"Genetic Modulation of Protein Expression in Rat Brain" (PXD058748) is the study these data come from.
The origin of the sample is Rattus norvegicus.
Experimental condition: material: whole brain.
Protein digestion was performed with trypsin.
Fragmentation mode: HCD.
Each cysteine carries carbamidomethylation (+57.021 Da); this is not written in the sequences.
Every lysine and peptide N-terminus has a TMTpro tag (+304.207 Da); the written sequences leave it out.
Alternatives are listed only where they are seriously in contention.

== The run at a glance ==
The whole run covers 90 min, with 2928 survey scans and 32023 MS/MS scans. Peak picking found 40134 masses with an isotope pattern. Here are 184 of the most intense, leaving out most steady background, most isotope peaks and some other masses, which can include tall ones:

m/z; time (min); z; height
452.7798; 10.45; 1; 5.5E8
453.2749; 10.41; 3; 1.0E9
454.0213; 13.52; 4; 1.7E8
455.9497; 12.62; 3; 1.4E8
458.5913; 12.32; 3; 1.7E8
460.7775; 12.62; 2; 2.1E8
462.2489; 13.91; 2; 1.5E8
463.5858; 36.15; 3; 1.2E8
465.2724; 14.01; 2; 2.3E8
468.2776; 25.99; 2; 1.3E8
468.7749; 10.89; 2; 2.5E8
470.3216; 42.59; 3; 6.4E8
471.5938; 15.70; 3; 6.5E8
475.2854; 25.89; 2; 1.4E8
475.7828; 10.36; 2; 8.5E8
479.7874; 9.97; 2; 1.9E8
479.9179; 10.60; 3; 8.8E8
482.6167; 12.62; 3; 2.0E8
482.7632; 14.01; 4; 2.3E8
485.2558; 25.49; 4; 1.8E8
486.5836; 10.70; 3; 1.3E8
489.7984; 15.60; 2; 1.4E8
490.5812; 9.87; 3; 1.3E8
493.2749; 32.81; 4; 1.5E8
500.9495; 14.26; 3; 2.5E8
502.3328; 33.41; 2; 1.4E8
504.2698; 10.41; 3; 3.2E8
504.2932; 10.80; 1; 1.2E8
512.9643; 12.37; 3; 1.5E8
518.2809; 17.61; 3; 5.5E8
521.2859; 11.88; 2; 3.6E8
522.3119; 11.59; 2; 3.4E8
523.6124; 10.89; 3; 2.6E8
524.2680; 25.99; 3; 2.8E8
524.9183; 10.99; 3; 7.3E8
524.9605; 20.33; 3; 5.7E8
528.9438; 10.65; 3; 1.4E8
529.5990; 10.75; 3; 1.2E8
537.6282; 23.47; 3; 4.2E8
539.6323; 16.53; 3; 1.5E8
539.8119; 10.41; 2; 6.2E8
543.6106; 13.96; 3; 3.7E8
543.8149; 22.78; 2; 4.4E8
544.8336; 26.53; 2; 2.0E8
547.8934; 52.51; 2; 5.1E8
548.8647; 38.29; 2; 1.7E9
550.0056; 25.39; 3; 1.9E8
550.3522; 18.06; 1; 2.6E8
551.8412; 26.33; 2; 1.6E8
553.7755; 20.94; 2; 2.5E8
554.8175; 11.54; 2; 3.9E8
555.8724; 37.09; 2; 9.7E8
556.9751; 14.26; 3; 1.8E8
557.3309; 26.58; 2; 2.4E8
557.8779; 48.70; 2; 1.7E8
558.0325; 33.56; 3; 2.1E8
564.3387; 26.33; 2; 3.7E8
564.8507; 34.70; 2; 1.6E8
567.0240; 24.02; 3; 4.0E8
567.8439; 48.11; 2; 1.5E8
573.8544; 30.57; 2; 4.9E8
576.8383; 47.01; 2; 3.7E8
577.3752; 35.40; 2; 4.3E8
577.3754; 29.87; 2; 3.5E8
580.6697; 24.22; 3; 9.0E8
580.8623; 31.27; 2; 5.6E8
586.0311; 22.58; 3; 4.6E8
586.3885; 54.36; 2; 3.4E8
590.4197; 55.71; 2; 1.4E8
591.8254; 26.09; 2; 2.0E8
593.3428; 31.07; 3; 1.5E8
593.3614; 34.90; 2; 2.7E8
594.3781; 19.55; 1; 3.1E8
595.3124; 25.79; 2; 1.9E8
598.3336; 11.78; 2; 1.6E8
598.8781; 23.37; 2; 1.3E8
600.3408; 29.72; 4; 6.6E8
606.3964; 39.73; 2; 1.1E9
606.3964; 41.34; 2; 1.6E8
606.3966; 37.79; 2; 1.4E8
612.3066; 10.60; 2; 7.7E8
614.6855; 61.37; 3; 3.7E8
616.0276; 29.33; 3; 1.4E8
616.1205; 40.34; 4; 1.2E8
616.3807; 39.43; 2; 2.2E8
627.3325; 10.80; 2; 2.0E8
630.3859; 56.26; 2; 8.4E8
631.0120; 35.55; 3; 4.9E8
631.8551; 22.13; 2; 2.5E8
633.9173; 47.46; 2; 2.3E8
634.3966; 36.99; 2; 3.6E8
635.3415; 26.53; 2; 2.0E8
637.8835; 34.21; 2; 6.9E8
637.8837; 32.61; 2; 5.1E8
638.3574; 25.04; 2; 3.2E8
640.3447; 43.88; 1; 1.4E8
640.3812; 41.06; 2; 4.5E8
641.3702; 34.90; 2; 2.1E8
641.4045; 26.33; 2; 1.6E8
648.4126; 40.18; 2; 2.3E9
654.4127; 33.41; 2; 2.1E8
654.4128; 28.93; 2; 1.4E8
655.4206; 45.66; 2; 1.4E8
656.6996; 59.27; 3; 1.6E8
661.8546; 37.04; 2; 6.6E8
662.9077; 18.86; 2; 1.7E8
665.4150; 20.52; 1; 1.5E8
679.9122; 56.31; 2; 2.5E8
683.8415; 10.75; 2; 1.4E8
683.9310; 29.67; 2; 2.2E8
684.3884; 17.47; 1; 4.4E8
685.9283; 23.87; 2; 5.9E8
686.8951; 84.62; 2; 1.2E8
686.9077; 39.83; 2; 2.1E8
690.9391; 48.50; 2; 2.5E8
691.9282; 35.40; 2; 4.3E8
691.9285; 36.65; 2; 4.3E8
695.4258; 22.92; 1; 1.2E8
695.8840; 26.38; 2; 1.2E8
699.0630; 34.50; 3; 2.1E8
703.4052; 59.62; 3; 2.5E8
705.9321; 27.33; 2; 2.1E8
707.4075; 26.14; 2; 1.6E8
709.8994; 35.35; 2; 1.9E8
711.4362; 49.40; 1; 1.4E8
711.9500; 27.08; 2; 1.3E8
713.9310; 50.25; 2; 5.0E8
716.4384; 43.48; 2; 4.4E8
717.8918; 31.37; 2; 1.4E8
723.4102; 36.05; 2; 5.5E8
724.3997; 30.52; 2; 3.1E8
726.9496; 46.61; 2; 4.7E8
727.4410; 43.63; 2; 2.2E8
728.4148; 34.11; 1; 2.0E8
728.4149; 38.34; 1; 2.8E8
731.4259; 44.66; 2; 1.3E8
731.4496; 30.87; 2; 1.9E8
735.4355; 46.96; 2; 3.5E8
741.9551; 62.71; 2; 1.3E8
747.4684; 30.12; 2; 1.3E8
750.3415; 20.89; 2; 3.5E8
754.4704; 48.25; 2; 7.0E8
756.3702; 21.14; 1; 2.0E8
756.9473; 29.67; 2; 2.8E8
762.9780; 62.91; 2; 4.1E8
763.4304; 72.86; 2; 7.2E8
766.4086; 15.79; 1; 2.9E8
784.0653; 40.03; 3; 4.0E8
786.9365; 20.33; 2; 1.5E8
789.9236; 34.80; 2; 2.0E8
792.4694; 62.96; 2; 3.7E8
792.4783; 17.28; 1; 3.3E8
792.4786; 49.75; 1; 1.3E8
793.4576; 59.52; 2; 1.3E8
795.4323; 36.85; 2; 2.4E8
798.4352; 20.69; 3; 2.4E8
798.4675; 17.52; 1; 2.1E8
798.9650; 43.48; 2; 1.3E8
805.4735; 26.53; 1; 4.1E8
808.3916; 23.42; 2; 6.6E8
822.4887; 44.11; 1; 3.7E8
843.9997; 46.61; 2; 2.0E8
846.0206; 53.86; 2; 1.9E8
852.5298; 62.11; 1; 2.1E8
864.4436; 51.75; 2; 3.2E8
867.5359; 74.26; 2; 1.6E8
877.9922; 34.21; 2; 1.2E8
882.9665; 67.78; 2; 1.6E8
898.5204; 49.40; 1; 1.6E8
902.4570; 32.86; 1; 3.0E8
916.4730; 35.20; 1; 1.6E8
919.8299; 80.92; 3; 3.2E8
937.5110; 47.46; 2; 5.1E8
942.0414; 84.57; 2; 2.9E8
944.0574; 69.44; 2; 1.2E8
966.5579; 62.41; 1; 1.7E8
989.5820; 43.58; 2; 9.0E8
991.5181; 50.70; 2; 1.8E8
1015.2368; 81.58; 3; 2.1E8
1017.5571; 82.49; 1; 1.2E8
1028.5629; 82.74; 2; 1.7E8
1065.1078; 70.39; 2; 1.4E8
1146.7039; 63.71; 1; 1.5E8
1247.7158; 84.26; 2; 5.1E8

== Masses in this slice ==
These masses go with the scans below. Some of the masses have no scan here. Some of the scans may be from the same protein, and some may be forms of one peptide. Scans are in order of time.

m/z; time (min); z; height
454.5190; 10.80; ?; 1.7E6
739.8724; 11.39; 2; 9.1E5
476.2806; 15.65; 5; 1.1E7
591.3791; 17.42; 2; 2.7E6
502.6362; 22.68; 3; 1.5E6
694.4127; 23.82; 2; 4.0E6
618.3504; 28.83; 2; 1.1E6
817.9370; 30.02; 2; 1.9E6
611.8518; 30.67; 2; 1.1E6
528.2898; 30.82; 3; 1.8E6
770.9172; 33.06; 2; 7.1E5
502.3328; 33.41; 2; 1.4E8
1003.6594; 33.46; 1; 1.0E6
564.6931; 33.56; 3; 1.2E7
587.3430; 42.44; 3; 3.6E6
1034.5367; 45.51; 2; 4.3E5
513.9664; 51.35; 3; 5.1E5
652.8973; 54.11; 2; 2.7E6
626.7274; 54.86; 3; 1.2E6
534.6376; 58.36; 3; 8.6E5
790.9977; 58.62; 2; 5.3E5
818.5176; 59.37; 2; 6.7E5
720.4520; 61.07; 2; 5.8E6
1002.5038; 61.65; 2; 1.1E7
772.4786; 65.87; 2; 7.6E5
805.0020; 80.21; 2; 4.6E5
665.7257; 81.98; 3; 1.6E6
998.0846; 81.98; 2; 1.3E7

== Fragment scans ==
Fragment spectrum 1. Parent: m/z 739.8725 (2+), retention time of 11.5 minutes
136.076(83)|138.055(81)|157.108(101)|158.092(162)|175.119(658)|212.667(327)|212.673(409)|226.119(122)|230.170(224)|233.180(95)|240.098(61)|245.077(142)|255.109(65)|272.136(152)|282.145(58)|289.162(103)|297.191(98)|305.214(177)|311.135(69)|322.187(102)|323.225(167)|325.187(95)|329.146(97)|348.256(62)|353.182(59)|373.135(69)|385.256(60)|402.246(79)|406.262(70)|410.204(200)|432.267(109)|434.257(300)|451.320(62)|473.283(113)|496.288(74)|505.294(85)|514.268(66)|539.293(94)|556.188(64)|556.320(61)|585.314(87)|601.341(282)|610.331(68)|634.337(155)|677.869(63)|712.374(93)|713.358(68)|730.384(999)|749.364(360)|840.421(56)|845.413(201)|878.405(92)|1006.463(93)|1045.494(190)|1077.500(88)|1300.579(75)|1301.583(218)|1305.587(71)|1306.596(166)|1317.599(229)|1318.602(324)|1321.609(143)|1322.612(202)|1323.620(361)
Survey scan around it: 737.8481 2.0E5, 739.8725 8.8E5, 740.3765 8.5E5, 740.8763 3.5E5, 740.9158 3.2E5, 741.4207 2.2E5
Call: EAEDEQAINR
Certainty: 99%
Fragment assignments: 175.119 is y(1) | 289.162 is y(2) | 402.246 is y(3) | 473.283 is y(4) | 601.341 is y(5) | 730.384 is y(6) | 845.413 is y(7) | 1045.494 is y(9) | 434.257 is b(1) | 505.294 is b(2) | 634.337 is b(3) | 749.364 is b(4) | 878.405 is b(5) | 1006.463 is b(6) | 1077.500 is b(7) | 157.108 is y(1)-H2O | 158.092 is y(1)-NH3 | 272.136 is y(2)-NH3 | 712.374 is y(6)-H2O | 713.358 is y(6)-NH3 | 406.262 is a(1) | 245.077 is int. ED | 311.135 is int. EQA-H2O | 329.146 is int. EQA | 373.135 is int. DEQ | 305.214 is tag ion

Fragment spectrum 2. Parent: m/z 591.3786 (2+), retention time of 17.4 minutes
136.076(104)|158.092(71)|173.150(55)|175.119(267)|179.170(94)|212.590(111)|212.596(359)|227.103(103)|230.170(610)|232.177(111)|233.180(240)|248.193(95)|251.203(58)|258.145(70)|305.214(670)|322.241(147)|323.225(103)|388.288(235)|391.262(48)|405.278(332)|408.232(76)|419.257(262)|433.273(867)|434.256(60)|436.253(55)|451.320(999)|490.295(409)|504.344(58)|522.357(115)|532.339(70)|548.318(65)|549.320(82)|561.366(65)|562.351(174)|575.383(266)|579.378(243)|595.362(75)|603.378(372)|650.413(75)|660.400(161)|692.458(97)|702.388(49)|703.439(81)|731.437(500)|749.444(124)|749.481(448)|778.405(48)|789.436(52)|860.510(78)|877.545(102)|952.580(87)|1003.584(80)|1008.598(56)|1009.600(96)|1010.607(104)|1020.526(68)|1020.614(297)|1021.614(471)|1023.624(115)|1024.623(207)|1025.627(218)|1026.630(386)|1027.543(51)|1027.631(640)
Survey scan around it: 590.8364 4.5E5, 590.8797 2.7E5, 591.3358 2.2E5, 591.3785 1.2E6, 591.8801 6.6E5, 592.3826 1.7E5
Call: GAGLGAK
Certainty: 95%
Fragment assignments: 451.320 is y(1) | 522.357 is y(2) | 579.378 is y(3) | 692.458 is y(4) | 749.481 is y(5) | 433.273 is b(2) | 490.295 is b(3) | 603.378 is b(4) | 660.400 is b(5) | 731.437 is b(6) | 504.344 is y(2)-H2O | 561.366 is y(3)-H2O | 562.351 is y(3)-NH3 | 405.278 is a(2) | 575.383 is a(4) | 703.439 is a(6) | 305.214 is tag ion

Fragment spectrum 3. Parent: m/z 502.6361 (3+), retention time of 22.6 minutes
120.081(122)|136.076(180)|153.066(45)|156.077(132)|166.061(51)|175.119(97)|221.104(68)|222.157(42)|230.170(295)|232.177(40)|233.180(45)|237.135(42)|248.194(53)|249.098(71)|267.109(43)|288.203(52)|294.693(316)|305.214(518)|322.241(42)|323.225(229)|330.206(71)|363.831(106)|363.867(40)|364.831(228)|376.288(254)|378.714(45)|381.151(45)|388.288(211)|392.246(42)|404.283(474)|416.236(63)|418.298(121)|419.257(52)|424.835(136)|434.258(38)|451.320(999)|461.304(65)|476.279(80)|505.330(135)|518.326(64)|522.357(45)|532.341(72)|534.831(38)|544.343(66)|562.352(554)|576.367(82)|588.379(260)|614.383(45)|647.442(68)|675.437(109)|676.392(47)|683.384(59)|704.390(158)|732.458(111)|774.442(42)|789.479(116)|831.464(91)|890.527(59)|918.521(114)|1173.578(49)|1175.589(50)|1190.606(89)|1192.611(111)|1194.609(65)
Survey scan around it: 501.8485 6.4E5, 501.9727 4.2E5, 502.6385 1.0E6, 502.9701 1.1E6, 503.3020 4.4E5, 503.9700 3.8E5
Call: VTGLGGEHK
Certainty: 99%
Fragment assignments: 451.320 is y(1) | 588.379 is y(2) | 294.693 is y(2)^2+ | 774.442 is y(4) | 831.464 is y(5) | 416.236 is y(5)^2+ | 404.283 is b(1) | 505.330 is b(2) | 562.352 is b(3) | 675.437 is b(4) | 732.458 is b(5) | 789.479 is b(6) | 918.521 is b(7) | 544.343 is b(3)-H2O | 376.288 is a(1) | 647.442 is a(4) | 890.527 is a(7) | 249.098 is int. EH-H2O | 267.109 is int. EH | 381.151 is int. GGEH | 305.214 is tag ion

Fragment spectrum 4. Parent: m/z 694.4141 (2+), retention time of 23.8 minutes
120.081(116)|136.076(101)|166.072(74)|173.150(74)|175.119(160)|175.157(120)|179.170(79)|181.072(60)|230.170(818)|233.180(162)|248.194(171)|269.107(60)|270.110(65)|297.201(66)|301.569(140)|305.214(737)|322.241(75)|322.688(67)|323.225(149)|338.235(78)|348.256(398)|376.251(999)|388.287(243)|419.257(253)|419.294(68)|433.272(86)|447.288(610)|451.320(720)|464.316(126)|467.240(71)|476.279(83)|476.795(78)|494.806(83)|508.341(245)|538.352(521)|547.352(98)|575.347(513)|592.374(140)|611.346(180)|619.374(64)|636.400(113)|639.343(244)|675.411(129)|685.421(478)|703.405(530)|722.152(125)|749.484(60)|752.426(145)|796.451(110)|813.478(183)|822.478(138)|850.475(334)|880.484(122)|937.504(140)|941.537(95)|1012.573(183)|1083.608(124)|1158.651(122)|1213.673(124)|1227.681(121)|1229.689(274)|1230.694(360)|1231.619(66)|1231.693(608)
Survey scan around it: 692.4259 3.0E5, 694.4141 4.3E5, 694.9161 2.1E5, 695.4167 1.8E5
Call: AAQQFSK
Certainty: 99%
Fragment assignments: 451.320 is y(1) | 538.352 is y(2) | 685.421 is y(3) | 813.478 is y(4) | 941.537 is y(5) | 1012.573 is y(6) | 376.251 is b(1) | 447.288 is b(2) | 575.347 is b(3) | 703.405 is b(4) | 850.475 is b(5) | 937.504 is b(6) | 796.451 is y(4)-NH3 | 348.256 is a(1) | 419.294 is a(2) | 547.352 is a(3) | 675.411 is a(4) | 822.478 is a(5) | 120.081 is immonium F | 305.214 is tag ion

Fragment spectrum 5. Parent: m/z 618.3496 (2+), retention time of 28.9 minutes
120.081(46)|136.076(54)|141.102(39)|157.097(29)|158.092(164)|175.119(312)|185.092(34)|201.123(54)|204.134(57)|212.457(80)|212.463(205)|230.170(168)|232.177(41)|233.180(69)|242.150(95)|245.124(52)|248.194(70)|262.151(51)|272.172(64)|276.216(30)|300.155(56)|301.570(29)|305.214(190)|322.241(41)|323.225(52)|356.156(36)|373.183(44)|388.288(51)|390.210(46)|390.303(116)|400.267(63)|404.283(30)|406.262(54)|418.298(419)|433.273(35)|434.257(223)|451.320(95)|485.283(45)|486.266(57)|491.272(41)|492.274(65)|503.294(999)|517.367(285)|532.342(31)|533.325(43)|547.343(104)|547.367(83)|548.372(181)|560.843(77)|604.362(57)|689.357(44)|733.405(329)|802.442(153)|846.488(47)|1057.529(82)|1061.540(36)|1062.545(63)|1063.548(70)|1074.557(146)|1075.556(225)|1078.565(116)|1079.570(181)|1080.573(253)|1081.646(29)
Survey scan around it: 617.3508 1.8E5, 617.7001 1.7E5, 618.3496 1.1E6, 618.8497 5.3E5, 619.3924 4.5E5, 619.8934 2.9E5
Call: ELADLQSR
Certainty: 90%
Fragment assignments: 175.119 is y(1) | 262.151 is y(2) | 390.210 is y(3) | 503.294 is y(4) | 689.357 is y(6) | 802.442 is y(7) | 434.257 is b(1) | 547.343 is b(2) | 733.405 is b(4) | 846.488 is b(5) | 158.092 is y(1)-NH3 | 245.124 is y(2)-NH3 | 373.183 is y(3)-NH3 | 485.283 is y(4)-H2O | 486.266 is y(4)-NH3 | 406.262 is a(1) | 300.155 is int. LAD | 305.214 is tag ion

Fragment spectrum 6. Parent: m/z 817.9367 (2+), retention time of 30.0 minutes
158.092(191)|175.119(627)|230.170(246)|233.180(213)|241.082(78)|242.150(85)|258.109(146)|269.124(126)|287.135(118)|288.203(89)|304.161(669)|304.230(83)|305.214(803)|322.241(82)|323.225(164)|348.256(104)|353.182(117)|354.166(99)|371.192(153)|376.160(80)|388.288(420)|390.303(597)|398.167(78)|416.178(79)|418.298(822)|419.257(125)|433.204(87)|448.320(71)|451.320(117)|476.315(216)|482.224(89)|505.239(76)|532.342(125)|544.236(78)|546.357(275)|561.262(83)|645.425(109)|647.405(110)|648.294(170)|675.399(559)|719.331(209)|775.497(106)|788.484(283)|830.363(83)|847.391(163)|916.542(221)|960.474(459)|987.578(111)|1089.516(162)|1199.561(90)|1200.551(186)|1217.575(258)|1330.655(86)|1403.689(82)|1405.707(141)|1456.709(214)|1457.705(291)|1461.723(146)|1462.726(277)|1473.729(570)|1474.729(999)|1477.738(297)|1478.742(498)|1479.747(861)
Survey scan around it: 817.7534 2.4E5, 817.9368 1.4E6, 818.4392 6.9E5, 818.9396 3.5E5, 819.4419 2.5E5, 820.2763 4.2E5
Call: IQELQASQEER
Certainty: 99%
Fragment assignments: 175.119 is y(1) | 304.161 is y(2) | 433.204 is y(3) | 561.262 is y(4) | 648.294 is y(5) | 719.331 is y(6) | 847.391 is y(7) | 960.474 is y(8) | 1089.516 is y(9) | 1217.575 is y(10) | 418.298 is b(1) | 546.357 is b(2) | 675.399 is b(3) | 788.484 is b(4) | 916.542 is b(5) | 987.578 is b(6) | 158.092 is y(1)-NH3 | 287.135 is y(2)-NH3 | 416.178 is y(3)-NH3 | 544.236 is y(4)-NH3 | 830.363 is y(7)-NH3 | 1199.561 is y(10)-H2O | 1200.551 is y(10)-NH3 | 390.303 is a(1) | 647.405 is a(3) | 242.150 is int. LQ | 258.109 is int. QE | 353.182 is int. QEL-H2O | 371.192 is int. QEL | 305.214 is tag ion

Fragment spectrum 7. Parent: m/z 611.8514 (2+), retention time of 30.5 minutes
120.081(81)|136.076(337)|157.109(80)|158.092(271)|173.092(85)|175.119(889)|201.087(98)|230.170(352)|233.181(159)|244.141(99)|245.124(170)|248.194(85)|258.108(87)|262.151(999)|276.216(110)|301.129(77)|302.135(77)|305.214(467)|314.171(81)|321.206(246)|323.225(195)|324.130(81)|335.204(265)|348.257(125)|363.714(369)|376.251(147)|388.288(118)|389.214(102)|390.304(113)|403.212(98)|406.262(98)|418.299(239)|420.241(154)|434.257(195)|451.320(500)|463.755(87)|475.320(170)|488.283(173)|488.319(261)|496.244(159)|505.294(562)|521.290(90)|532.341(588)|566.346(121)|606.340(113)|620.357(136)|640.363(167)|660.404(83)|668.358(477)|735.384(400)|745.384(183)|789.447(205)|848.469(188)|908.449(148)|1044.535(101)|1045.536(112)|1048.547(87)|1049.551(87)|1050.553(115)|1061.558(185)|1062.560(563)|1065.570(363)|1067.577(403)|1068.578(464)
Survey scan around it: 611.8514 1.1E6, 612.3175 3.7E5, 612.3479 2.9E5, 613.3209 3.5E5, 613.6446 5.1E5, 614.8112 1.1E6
Call: ETAELLSR
Certainty: 99%
Fragment assignments: 175.119 is y(1) | 262.151 is y(2) | 488.319 is y(4) | 789.447 is y(7) | 434.257 is b(1) | 606.340 is b(3) | 735.384 is b(4) | 848.469 is b(5) | 157.109 is y(1)-H2O | 158.092 is y(1)-NH3 | 244.141 is y(2)-H2O | 245.124 is y(2)-NH3 | 406.262 is a(1) | 302.135 is int. TAE | 314.171 is int. AEL | 305.214 is tag ion

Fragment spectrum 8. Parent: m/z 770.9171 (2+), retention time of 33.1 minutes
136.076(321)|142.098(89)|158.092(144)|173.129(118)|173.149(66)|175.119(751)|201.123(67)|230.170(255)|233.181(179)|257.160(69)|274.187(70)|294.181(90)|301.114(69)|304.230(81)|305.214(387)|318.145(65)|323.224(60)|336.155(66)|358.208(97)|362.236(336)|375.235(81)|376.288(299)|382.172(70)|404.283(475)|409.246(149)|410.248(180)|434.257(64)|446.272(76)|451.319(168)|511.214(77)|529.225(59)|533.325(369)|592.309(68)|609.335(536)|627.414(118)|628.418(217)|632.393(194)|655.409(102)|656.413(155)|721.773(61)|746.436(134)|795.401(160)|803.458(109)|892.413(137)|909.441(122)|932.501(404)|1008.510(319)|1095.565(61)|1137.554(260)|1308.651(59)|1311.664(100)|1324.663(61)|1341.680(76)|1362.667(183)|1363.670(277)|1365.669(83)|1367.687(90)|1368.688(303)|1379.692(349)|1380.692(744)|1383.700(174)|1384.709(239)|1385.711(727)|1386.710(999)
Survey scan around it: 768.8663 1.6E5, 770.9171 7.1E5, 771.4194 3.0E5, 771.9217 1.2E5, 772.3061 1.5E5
Call: VEVNGEYATVR
Certainty: 99%
Fragment assignments: 175.119 is y(1) | 274.187 is y(2) | 375.235 is y(3) | 446.272 is y(4) | 609.335 is y(5) | 795.401 is y(7) | 909.441 is y(8) | 1008.510 is y(9) | 1137.554 is y(10) | 404.283 is b(1) | 533.325 is b(2) | 632.393 is b(3) | 746.436 is b(4) | 803.458 is b(5) | 932.501 is b(6) | 1095.565 is b(7) | 158.092 is y(1)-NH3 | 257.160 is y(2)-NH3 | 358.208 is y(3)-NH3 | 592.309 is y(5)-NH3 | 892.413 is y(8)-NH3 | 376.288 is a(1) | 173.129 is int. TV-CO | 201.123 is int. TV | 301.114 is int. NGE | 318.145 is int. YAT-H2O | 336.155 is int. YAT | 136.076 is immonium Y | 305.214 is tag ion

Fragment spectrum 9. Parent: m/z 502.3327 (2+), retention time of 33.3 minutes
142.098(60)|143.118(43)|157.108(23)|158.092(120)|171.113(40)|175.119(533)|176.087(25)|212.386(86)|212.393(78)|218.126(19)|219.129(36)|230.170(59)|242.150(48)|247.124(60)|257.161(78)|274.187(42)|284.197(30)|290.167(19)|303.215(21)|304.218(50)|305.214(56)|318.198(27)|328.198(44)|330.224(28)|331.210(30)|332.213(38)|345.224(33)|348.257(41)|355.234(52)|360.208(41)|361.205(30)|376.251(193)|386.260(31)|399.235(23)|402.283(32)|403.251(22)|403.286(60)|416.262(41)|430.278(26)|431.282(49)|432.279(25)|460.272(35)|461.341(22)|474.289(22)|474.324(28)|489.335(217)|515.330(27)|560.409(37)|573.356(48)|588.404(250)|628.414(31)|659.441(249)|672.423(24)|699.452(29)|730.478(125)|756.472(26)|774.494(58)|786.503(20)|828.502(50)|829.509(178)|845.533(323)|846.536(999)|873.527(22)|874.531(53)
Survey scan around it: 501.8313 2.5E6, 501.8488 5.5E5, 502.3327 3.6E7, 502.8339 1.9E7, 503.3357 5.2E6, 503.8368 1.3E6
Call: ALVAAVR
Certainty: 90%
Fragment assignments: 175.119 is y(1) | 274.187 is y(2) | 345.224 is y(3) | 416.262 is y(4) | 515.330 is y(5) | 628.414 is y(6) | 376.251 is b(1) | 489.335 is b(2) | 588.404 is b(3) | 659.441 is b(4) | 730.478 is b(5) | 157.108 is y(1)-H2O | 158.092 is y(1)-NH3 | 257.161 is y(2)-NH3 | 328.198 is y(3)-NH3 | 399.235 is y(4)-NH3 | 348.257 is a(1) | 461.341 is a(2) | 560.409 is a(3) | 143.118 is int. VA-CO | 171.113 is int. VA | 242.150 is int. VAA | 284.197 is int. LVA | 355.234 is int. LVAA | 305.214 is tag ion

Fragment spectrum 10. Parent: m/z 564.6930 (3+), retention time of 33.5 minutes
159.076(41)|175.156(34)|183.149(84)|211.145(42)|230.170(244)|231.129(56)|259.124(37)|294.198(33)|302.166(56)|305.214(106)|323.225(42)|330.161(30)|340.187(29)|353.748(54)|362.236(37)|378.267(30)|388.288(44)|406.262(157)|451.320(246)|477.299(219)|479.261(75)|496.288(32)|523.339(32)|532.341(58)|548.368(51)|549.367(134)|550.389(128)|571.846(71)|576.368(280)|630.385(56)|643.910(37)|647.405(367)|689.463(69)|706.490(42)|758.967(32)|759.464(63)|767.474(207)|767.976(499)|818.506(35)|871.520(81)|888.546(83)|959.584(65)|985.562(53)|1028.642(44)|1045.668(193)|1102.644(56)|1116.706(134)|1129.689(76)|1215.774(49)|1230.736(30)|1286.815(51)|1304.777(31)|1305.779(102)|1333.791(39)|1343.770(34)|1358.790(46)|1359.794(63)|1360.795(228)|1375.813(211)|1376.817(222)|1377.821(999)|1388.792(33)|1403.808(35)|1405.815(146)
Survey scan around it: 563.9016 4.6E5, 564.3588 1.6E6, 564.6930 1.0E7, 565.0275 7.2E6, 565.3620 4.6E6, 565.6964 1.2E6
Call: TAVAPIERVK
Certainty: 99%
Fragment assignments: 451.320 is y(1) | 550.389 is y(2) | 706.490 is y(3) | 353.748 is y(3)^2+ | 1045.668 is y(6) | 523.339 is y(6)^2+ | 1116.706 is y(7) | 1215.774 is y(8) | 1286.815 is y(9) | 643.910 is y(9)^2+ | 406.262 is b(1) | 477.299 is b(2) | 576.368 is b(3) | 647.405 is b(4) | 571.846 is b(8)^2+ | 689.463 is y(3)-NH3 | 818.506 is y(4)-NH3 | 1028.642 is y(6)-NH3 | 378.267 is a(1) | 548.368 is a(3) | 340.187 is int. PIE | 496.288 is int. PIER | 305.214 is tag ion

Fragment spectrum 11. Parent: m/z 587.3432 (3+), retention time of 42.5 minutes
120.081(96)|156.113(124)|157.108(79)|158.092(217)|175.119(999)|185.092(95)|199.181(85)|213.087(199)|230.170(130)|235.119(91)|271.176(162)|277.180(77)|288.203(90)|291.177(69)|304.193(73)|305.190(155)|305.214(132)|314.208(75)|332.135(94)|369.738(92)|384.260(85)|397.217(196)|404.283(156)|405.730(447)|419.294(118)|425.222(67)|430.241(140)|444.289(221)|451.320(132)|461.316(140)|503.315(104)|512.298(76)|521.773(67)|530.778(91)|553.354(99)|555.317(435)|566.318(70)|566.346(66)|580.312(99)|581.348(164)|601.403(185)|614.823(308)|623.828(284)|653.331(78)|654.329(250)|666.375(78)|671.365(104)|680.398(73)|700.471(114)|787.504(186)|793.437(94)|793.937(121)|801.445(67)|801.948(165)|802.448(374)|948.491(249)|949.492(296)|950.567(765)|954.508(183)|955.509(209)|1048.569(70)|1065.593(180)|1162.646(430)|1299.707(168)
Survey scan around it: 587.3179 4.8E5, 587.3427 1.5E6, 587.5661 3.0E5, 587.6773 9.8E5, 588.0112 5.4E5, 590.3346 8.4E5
Call: RHPDYSVSLLLR
Certainty: 99%
Fragment assignments: 175.119 is y(1) | 288.203 is y(2) | 601.403 is y(5) | 700.471 is y(6) | 787.504 is y(7) | 950.567 is y(8) | 1065.593 is y(9) | 1162.646 is y(10) | 1299.707 is y(11) | 461.316 is b(1) | 405.730 is b(4)^2+ | 530.778 is b(6)^2+ | 580.312 is b(7)^2+ | 623.828 is b(8)^2+ | 157.108 is y(1)-H2O | 158.092 is y(1)-NH3 | 271.176 is y(2)-NH3 | 384.260 is y(3)-NH3 | 1048.569 is y(9)-NH3 | 291.177 is b(2)-NH3^2+ | 397.217 is b(4)-NH3^2+ | 955.509 is b(5)-H2O | 521.773 is b(6)-H2O^2+ | 614.823 is b(8)-H2O^2+ | 671.365 is b(9)-H2O^2+ | 185.092 is int. PD-CO | 213.087 is int. PD | 235.119 is int. HP | 314.208 is int. SLL | 305.214 is tag ion

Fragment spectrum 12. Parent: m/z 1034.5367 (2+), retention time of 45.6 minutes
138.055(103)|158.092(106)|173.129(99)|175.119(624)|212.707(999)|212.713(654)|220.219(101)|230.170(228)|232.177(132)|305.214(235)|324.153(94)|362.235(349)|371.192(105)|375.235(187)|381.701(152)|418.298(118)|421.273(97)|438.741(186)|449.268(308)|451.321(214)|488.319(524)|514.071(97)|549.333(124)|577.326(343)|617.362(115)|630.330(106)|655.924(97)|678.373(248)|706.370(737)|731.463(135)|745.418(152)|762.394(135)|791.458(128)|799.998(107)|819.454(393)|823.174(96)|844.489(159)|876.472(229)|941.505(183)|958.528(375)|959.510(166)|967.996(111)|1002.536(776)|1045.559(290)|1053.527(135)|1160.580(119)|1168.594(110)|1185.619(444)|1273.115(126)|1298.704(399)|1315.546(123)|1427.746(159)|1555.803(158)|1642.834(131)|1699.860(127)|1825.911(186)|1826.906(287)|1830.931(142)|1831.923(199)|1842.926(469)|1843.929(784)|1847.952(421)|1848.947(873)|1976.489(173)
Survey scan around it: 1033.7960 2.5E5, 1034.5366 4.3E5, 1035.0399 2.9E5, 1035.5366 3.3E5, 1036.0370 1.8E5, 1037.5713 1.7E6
Call: GSQELGM(+15.99)SNVQELSLR
Certainty: 99%
Fragment assignments: 175.119 is y(1) | 375.235 is y(3) | 488.319 is y(4) | 617.362 is y(5) | 745.418 is y(6) | 844.489 is y(7) | 958.528 is y(8) | 1045.559 is y(9) | 362.235 is b(1) | 449.268 is b(2) | 577.326 is b(3) | 706.370 is b(4) | 819.454 is b(5) | 876.472 is b(6) | 158.092 is y(1)-NH3 | 941.505 is y(8)-NH3 | 1185.619 is y(11)-CH4SO | 1298.704 is y(12)-CH4SO | 1427.746 is y(13)-CH4SO | 1555.803 is y(14)-CH4SO | 1642.834 is y(15)-CH4SO | 959.510 is b(7)-CH4SO | 1160.580 is b(9)-CH4SO | 421.273 is a(2) | 549.333 is a(3) | 678.373 is a(4) | 791.458 is a(5) | 1002.536 is prec-CH4SO^2+ | 371.192 is int. QEL | 305.214 is tag ion

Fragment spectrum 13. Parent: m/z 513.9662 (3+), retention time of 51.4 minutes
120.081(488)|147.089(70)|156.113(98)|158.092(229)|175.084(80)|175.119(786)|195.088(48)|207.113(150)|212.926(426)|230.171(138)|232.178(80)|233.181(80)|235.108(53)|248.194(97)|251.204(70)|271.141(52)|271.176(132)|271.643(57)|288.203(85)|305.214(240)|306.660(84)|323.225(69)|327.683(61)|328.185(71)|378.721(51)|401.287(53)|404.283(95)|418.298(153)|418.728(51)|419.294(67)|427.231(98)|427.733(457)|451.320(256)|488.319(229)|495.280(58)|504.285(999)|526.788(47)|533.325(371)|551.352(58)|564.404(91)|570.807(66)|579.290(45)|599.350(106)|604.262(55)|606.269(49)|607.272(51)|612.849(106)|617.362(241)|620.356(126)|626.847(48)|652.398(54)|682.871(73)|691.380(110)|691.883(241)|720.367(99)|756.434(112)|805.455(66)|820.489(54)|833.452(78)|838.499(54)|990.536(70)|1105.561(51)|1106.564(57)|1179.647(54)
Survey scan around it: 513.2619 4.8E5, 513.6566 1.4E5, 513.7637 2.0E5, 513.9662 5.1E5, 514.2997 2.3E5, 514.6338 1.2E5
Call: LDSFRESILR
Certainty: 99%
Fragment assignments: 175.119 is y(1) | 288.203 is y(2) | 401.287 is y(3) | 488.319 is y(4) | 617.362 is y(5) | 504.285 is y(8)^2+ | 418.298 is b(1) | 533.325 is b(2) | 620.356 is b(3) | 526.788 is b(6)^2+ | 626.847 is b(8)^2+ | 158.092 is y(1)-NH3 | 271.176 is y(2)-NH3 | 599.350 is y(5)-H2O | 756.434 is y(6)-NH3 | 378.721 is y(6)-NH3^2+ | 990.536 is y(8)-NH3 | 495.280 is y(8)-H2O^2+ | 1105.561 is y(9)-NH3 | 207.113 is int. SF-CO | 235.108 is int. SF | 120.081 is immonium F | 305.214 is tag ion | 1106.564 is y(9)-NH3 iso1

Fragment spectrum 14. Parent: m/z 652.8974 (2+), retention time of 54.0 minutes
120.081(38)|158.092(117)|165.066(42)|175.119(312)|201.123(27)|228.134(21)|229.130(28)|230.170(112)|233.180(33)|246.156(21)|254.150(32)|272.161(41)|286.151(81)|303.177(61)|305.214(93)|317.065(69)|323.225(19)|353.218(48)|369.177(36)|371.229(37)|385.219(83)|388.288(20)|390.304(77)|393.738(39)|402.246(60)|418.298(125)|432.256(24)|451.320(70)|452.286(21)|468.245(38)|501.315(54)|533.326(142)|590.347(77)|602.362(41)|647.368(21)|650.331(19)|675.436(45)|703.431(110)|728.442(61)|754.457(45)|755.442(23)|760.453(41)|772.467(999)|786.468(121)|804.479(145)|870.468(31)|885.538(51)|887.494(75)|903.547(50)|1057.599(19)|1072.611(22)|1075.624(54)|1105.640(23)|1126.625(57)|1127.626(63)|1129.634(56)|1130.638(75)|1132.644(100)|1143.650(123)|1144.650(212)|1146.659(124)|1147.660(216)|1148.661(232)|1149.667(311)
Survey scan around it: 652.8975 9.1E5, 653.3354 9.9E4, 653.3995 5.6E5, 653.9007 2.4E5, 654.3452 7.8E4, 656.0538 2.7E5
Call: LDGLTVVGAR
Certainty: 99%
Fragment assignments: 175.119 is y(1) | 246.156 is y(2) | 303.177 is y(3) | 402.246 is y(4) | 501.315 is y(5) | 602.362 is y(6) | 772.467 is y(8) | 887.494 is y(9) | 418.298 is b(1) | 533.326 is b(2) | 590.347 is b(3) | 703.431 is b(4) | 804.479 is b(5) | 903.547 is b(6) | 158.092 is y(1)-NH3 | 229.130 is y(2)-NH3 | 286.151 is y(3)-NH3 | 385.219 is y(4)-NH3 | 754.457 is y(8)-H2O | 755.442 is y(8)-NH3 | 870.468 is y(9)-NH3 | 786.468 is b(5)-H2O | 885.538 is b(6)-H2O | 390.304 is a(1) | 675.436 is a(4) | 201.123 is int. TV | 228.134 is int. VGA | 254.150 is int. GLT-H2O | 272.161 is int. GLT | 371.229 is int. GLTV | 305.214 is tag ion

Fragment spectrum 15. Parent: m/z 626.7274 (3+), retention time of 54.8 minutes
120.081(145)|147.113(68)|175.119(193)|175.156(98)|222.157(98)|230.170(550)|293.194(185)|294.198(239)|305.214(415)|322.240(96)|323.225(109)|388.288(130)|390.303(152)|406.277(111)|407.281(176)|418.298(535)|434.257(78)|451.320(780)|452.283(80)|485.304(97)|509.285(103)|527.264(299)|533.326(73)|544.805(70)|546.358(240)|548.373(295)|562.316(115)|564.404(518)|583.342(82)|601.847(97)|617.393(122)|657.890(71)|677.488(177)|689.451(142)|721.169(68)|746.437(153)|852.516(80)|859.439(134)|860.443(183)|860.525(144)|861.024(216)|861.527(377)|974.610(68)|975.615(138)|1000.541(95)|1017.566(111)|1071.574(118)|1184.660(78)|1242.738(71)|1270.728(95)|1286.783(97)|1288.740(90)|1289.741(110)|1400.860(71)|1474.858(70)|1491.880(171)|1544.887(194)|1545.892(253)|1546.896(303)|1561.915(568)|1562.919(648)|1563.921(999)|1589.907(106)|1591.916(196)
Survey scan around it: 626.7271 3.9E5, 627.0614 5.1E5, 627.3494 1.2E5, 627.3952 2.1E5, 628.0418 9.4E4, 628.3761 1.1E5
Call: LQAERDALILK
Certainty: 99%
Fragment assignments: 451.320 is y(1) | 564.404 is y(2) | 677.488 is y(3) | 418.298 is b(1) | 546.358 is b(2) | 617.393 is b(3) | 746.437 is b(4) | 1017.566 is b(6) | 509.285 is b(6)^2+ | 544.805 is b(7)^2+ | 657.890 is b(9)^2+ | 1000.541 is b(6)-NH3 | 1071.574 is b(7)-NH3 | 1184.660 is b(8)-NH3 | 390.303 is a(1) | 305.214 is tag ion

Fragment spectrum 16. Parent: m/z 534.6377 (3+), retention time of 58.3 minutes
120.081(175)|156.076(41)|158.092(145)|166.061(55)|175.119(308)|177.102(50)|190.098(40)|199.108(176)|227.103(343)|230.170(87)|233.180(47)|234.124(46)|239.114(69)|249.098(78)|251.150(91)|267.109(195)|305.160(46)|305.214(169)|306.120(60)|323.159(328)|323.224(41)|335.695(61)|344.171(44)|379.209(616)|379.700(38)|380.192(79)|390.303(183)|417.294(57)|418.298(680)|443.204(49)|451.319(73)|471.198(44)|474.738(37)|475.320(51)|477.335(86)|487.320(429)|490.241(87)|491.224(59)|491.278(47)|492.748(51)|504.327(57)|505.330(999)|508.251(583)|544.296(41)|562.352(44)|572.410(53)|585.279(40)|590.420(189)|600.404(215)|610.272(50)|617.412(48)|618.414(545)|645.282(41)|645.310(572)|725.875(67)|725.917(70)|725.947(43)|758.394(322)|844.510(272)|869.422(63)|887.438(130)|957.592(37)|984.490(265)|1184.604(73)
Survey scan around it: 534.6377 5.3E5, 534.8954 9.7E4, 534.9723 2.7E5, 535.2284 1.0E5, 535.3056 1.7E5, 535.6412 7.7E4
Call: LSLPEIHEGFR
Certainty: 99%
Fragment assignments: 175.119 is y(1) | 379.209 is y(3) | 508.251 is y(4) | 645.310 is y(5) | 323.159 is y(5)^2+ | 758.394 is y(6) | 379.700 is y(6)^2+ | 887.438 is y(7) | 984.490 is y(8) | 492.748 is y(8)^2+ | 1184.604 is y(10) | 418.298 is b(1) | 505.330 is b(2) | 618.414 is b(3) | 844.510 is b(5) | 957.592 is b(6) | 158.092 is y(1)-NH3 | 305.160 is y(2)-NH3 | 490.241 is y(4)-H2O | 491.224 is y(4)-NH3 | 869.422 is y(7)-H2O | 487.320 is b(2)-H2O | 600.404 is b(3)-H2O | 390.303 is a(1) | 477.335 is a(2) | 590.420 is a(3) | 199.108 is int. PE-CO | 227.103 is int. PE | 239.114 is int. HE-CO | 249.098 is int. HE-H2O | 251.150 is int. IH | 267.109 is int. HE | 380.192 is int. EIH | 471.198 is int. HEGF | 120.081 is immonium F | 305.214 is tag ion

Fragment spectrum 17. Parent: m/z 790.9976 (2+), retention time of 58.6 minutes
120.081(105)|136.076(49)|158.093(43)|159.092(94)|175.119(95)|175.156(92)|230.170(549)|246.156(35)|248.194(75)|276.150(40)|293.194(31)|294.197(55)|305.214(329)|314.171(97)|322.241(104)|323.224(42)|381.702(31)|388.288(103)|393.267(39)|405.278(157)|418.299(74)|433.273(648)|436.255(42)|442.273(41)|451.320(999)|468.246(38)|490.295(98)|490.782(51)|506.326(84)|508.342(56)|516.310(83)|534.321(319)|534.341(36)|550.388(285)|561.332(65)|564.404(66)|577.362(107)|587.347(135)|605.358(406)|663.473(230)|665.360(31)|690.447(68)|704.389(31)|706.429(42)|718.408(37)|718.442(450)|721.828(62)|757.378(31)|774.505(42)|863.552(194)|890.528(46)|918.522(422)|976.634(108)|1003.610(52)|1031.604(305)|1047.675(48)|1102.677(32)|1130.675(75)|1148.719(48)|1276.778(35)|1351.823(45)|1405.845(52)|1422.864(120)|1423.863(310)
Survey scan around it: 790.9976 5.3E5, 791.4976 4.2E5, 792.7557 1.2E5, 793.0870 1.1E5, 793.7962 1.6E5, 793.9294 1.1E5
Call: QTALAELVK
Certainty: 99%
Fragment assignments: 451.320 is y(1) | 550.388 is y(2) | 663.473 is y(3) | 863.552 is y(5) | 976.634 is y(6) | 1047.675 is y(7) | 1148.719 is y(8) | 433.273 is b(1) | 534.321 is b(2) | 605.358 is b(3) | 718.442 is b(4) | 918.522 is b(6) | 1031.604 is b(7) | 1130.675 is b(8) | 774.505 is y(4)-H2O | 516.310 is b(2)-H2O | 587.347 is b(3)-H2O | 405.278 is a(1) | 506.326 is a(2) | 577.362 is a(3) | 690.447 is a(4) | 890.528 is a(6) | 1003.610 is a(7) | 1102.677 is a(8) | 314.171 is int. LAE | 305.214 is tag ion

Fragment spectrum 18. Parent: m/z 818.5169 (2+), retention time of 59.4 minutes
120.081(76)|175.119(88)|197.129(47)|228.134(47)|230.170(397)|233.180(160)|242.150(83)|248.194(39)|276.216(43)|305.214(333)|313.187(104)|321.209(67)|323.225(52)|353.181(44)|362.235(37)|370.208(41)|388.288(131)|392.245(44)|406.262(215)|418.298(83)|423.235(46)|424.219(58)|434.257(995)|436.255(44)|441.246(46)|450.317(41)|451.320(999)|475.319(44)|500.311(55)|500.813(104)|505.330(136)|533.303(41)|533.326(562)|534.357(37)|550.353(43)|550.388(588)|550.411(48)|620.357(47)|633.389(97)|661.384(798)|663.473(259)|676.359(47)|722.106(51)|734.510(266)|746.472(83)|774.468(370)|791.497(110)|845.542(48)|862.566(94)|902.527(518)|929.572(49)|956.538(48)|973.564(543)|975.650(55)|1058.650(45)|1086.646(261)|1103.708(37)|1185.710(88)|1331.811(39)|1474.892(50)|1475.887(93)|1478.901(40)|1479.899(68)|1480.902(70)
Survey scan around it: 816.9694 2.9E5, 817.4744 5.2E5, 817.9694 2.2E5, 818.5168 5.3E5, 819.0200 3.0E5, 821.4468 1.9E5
Call: EVQLQAIVK
Certainty: 99%
Fragment assignments: 451.320 is y(1) | 550.388 is y(2) | 663.473 is y(3) | 734.510 is y(4) | 862.566 is y(5) | 975.650 is y(6) | 1103.708 is y(7) | 434.257 is b(1) | 533.326 is b(2) | 661.384 is b(3) | 774.468 is b(4) | 902.527 is b(5) | 973.564 is b(6) | 1086.646 is b(7) | 1185.710 is b(8) | 845.542 is y(5)-NH3 | 956.538 is b(6)-NH3 | 406.262 is a(1) | 505.330 is a(2) | 633.389 is a(3) | 746.472 is a(4) | 1058.650 is a(7) | 228.134 is int. VQ | 242.150 is int. QL | 313.187 is int. LQA | 370.208 is int. QLQ | 441.246 is int. QLQA | 305.214 is tag ion

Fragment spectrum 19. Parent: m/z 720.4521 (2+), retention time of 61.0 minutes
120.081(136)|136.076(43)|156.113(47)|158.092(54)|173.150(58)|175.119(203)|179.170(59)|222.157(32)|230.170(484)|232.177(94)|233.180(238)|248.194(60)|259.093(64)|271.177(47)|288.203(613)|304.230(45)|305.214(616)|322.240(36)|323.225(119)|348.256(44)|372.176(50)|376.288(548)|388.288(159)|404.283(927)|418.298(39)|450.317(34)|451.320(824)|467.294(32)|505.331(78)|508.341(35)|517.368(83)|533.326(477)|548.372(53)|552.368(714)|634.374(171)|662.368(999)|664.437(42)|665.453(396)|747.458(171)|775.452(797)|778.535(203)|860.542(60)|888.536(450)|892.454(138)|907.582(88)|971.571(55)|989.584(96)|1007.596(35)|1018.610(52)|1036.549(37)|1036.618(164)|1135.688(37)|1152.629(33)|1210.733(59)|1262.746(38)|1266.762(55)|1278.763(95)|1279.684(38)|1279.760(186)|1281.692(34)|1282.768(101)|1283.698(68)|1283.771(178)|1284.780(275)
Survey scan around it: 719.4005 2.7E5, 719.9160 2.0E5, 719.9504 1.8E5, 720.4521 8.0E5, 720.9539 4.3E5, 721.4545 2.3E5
Call: VEELLTK
Certainty: 99%
Fragment assignments: 451.320 is y(1) | 552.368 is y(2) | 665.453 is y(3) | 778.535 is y(4) | 907.582 is y(5) | 1036.618 is y(6) | 404.283 is b(1) | 533.326 is b(2) | 662.368 is b(3) | 775.452 is b(4) | 888.536 is b(5) | 989.584 is b(6) | 1018.610 is y(6)-H2O | 971.571 is b(6)-H2O | 376.288 is a(1) | 505.331 is a(2) | 634.374 is a(3) | 747.458 is a(4) | 860.542 is a(5) | 259.093 is int. EE | 372.176 is int. EEL | 305.214 is tag ion

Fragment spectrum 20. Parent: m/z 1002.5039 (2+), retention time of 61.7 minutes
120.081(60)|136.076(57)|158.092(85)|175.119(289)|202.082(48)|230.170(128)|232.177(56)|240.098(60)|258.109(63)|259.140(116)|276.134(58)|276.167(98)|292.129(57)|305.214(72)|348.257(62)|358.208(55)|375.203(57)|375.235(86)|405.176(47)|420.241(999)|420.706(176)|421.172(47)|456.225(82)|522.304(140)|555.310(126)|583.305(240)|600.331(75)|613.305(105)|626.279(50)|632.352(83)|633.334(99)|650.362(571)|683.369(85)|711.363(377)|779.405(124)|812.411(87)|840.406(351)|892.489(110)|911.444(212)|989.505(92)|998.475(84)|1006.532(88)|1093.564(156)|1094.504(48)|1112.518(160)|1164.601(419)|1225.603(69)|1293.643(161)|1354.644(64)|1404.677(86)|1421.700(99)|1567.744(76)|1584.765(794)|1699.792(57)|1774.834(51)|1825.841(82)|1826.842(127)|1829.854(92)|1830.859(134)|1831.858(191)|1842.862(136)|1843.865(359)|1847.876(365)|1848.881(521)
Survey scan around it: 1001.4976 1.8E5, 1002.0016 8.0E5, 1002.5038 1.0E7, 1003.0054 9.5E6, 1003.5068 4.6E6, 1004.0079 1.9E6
Call: DYQEASNLEQFVTR
Certainty: 99%
Fragment assignments: 175.119 is y(1) | 276.167 is y(2) | 375.235 is y(3) | 522.304 is y(4) | 650.362 is y(5) | 779.405 is y(6) | 892.489 is y(7) | 1006.532 is y(8) | 1093.564 is y(9) | 1164.601 is y(10) | 1293.643 is y(11) | 1421.700 is y(12) | 1584.765 is y(13) | 420.241 is b(1) | 583.305 is b(2) | 711.363 is b(3) | 840.406 is b(4) | 911.444 is b(5) | 998.475 is b(6) | 1112.518 is b(7) | 1225.603 is b(8) | 1354.644 is b(9) | 158.092 is y(1)-NH3 | 259.140 is y(2)-NH3 | 358.208 is y(3)-NH3 | 632.352 is y(5)-H2O | 633.334 is y(5)-NH3 | 989.505 is y(8)-NH3 | 1404.677 is y(12)-NH3 | 1567.744 is y(13)-NH3 | 1094.504 is b(7)-H2O | 555.310 is a(2) | 683.369 is a(3) | 812.411 is a(4) | 202.082 is int. SN | 240.098 is int. QE-H2O | 258.109 is int. QE | 276.134 is int. QF | 292.129 is int. YQ | 375.203 is int. QFV | 405.176 is int. EQF | 421.172 is int. YQE | 120.081 is immonium F | 136.076 is immonium Y | 305.214 is tag ion

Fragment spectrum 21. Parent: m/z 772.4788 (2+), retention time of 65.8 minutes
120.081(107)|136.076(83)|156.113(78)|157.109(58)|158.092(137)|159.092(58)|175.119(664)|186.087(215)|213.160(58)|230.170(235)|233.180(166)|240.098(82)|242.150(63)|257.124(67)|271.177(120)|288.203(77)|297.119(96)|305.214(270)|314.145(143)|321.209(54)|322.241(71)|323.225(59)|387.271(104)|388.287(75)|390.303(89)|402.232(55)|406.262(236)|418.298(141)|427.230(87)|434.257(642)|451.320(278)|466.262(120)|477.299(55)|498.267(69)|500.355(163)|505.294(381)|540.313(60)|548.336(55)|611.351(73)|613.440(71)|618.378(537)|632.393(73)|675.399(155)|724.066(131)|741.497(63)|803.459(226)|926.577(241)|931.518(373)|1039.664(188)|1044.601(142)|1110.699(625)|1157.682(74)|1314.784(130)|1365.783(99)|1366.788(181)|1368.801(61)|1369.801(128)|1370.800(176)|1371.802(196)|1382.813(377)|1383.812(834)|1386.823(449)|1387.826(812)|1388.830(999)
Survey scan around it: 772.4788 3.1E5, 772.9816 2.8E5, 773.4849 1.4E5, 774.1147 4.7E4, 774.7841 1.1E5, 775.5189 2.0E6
Call: EALGQQILVLR
Certainty: 99%
Fragment assignments: 175.119 is y(1) | 288.203 is y(2) | 387.271 is y(3) | 500.355 is y(4) | 613.440 is y(5) | 741.497 is y(6) | 926.577 is y(8) | 1039.664 is y(9) | 1110.699 is y(10) | 434.257 is b(1) | 505.294 is b(2) | 618.378 is b(3) | 675.399 is b(4) | 803.459 is b(5) | 931.518 is b(6) | 1044.601 is b(7) | 1157.682 is b(8) | 157.109 is y(1)-H2O | 158.092 is y(1)-NH3 | 271.177 is y(2)-NH3 | 406.262 is a(1) | 477.299 is a(2) | 186.087 is int. GQ | 213.160 is int. LV | 242.150 is int. QI | 257.124 is int. QQ | 314.145 is int. GQQ | 427.230 is int. LGQQ | 305.214 is tag ion

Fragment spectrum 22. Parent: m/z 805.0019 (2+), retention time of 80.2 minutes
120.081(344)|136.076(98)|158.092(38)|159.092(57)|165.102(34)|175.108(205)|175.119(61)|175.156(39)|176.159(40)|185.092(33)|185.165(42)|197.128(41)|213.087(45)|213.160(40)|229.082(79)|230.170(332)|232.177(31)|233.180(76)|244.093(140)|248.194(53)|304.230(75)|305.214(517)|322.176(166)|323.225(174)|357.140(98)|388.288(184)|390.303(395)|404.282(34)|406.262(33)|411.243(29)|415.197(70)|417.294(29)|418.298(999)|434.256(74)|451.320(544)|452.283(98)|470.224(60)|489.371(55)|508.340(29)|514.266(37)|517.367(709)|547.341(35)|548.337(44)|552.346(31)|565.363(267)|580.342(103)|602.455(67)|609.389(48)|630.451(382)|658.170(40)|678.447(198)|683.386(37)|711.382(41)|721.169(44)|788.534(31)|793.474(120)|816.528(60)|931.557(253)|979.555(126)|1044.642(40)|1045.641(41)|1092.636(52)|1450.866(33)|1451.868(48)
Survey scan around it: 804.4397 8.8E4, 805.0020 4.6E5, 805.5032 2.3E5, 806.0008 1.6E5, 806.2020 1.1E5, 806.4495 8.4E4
Call: LVLWDINK
Certainty: 99%
Fragment assignments: 451.320 is y(1) | 565.363 is y(2) | 678.447 is y(3) | 793.474 is y(4) | 979.555 is y(5) | 1092.636 is y(6) | 418.298 is b(1) | 517.367 is b(2) | 630.451 is b(3) | 816.528 is b(4) | 931.557 is b(5) | 1044.642 is b(6) | 548.337 is y(2)-NH3 | 390.303 is a(1) | 489.371 is a(2) | 602.455 is a(3) | 788.534 is a(4) | 185.165 is int. VL-CO | 213.160 is int. VL | 415.197 is int. LWD | 514.266 is int. VLWD | 159.092 is immonium W | 305.214 is tag ion | 1045.641 is b(6) iso1

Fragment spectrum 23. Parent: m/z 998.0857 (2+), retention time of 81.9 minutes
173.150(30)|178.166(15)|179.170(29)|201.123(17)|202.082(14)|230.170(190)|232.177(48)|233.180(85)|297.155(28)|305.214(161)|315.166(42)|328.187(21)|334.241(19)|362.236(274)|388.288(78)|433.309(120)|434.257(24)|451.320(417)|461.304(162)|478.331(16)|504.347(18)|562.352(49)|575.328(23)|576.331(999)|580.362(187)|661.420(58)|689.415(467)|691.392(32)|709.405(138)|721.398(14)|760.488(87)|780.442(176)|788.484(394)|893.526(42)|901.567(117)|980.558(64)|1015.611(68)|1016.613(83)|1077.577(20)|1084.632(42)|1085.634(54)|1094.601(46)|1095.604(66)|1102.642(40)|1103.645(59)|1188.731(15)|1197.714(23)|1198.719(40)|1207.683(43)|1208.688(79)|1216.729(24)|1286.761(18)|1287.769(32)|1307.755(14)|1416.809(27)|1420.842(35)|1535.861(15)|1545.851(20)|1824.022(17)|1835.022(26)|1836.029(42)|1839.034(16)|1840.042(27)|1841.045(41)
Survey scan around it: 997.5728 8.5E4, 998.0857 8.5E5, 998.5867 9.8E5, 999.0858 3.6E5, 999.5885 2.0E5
Call: GVDLVLNSLAEEK
Certainty: 99%
Fragment assignments: 451.320 is y(1) | 580.362 is y(2) | 709.405 is y(3) | 780.442 is y(4) | 893.526 is y(5) | 980.558 is y(6) | 1094.601 is y(7) | 1207.683 is y(8) | 362.236 is b(1) | 461.304 is b(2) | 576.331 is b(3) | 689.415 is b(4) | 788.484 is b(5) | 901.567 is b(6) | 1015.611 is b(7) | 1102.642 is b(8) | 1286.761 is b(10) | 562.352 is y(2)-H2O | 691.392 is y(3)-H2O | 1077.577 is y(7)-NH3 | 1084.632 is b(8)-H2O | 1197.714 is b(9)-H2O | 334.241 is a(1) | 433.309 is a(2) | 661.420 is a(4) | 760.488 is a(5) | 201.123 is int. SL | 202.082 is int. NS | 297.155 is int. LNS-H2O | 315.166 is int. LNS | 328.187 is int. VDL | 305.214 is tag ion | 1016.613 is b(7) iso1 | 1085.634 is b(8)-H2O iso1

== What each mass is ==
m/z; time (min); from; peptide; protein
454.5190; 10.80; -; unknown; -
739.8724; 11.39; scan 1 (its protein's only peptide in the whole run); EAEDEQAINR; Heatr1 (rests on one peptide)
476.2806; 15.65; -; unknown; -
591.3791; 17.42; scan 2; GAGLGAK; Rbm5
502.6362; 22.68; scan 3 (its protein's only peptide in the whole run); VTGLGGEHK; Ksr1 (rests on one peptide)
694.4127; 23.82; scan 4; AAQQFSK; Myo18a
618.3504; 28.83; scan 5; ELADLQSR; Crocc
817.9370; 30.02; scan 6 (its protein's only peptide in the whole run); IQELQASQEER; Mad1l1 (rests on one peptide)
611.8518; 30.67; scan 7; ETAELLSR; Inpp1
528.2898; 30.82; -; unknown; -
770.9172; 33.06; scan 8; VEVNGEYATVR; Tbce
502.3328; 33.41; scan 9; ALVAAVR; Alb
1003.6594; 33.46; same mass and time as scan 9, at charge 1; ALVAAVR; Alb
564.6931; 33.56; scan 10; TAVAPIERVK; Slc25a4 (or a close relative)
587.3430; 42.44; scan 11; RHPDYSVSLLLR; Alb
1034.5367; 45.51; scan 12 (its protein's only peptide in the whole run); GSQELGM(+15.99)SNVQELSLR; Arfgef1 (rests on one peptide)
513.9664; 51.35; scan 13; LDSFRESILR; Fasn
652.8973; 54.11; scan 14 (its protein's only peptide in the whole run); LDGLTVVGAR; Dip2a (rests on one peptide)
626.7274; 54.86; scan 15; LQAERDALILK; Arhgap35
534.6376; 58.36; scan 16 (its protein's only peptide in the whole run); LSLPEIHEGFR; Serpina4 (rests on one peptide)
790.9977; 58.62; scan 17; QTALAELVK; Alb
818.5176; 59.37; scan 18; EVQLQAIVK; Scaper
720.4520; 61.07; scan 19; VEELLTK; Scaper
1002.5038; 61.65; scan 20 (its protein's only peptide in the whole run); DYQEASNLEQFVTR; Necab1 (rests on one peptide)
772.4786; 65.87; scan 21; EALGQQILVLR; Crocc
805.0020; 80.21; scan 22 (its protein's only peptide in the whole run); LVLWDINK; Hsd17b11 (rests on one peptide)
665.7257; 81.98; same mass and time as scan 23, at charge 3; GVDLVLNSLAEEK; Fasn
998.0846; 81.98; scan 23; GVDLVLNSLAEEK; Fasn

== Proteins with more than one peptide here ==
- Scans 5 and 21: 2 peptides of Ciliary rootlet coiled-coil, rootletin (Crocc, A0A8I5ZN13). These scans cover residues 818-828 and 1304-1311 of its 2015 residues.
- Scans 9, 11 and 17: 3 peptides of Albumin (Alb, P02770). These scans cover residues 213-219, 361-372 and 550-558 of its 608 residues.
- Scans 13 and 23: 2 peptides of Fatty acid synthase (Fasn, P12785). These scans cover residues 513-522 and 1734-1746 of its 2505 residues.
- Scans 18 and 19: 2 peptides of S-phase cyclin A-associated protein in the ER (Scaper, A0ABK0M1U7). These scans cover residues 599-607 and 681-687 of its 1392 residues.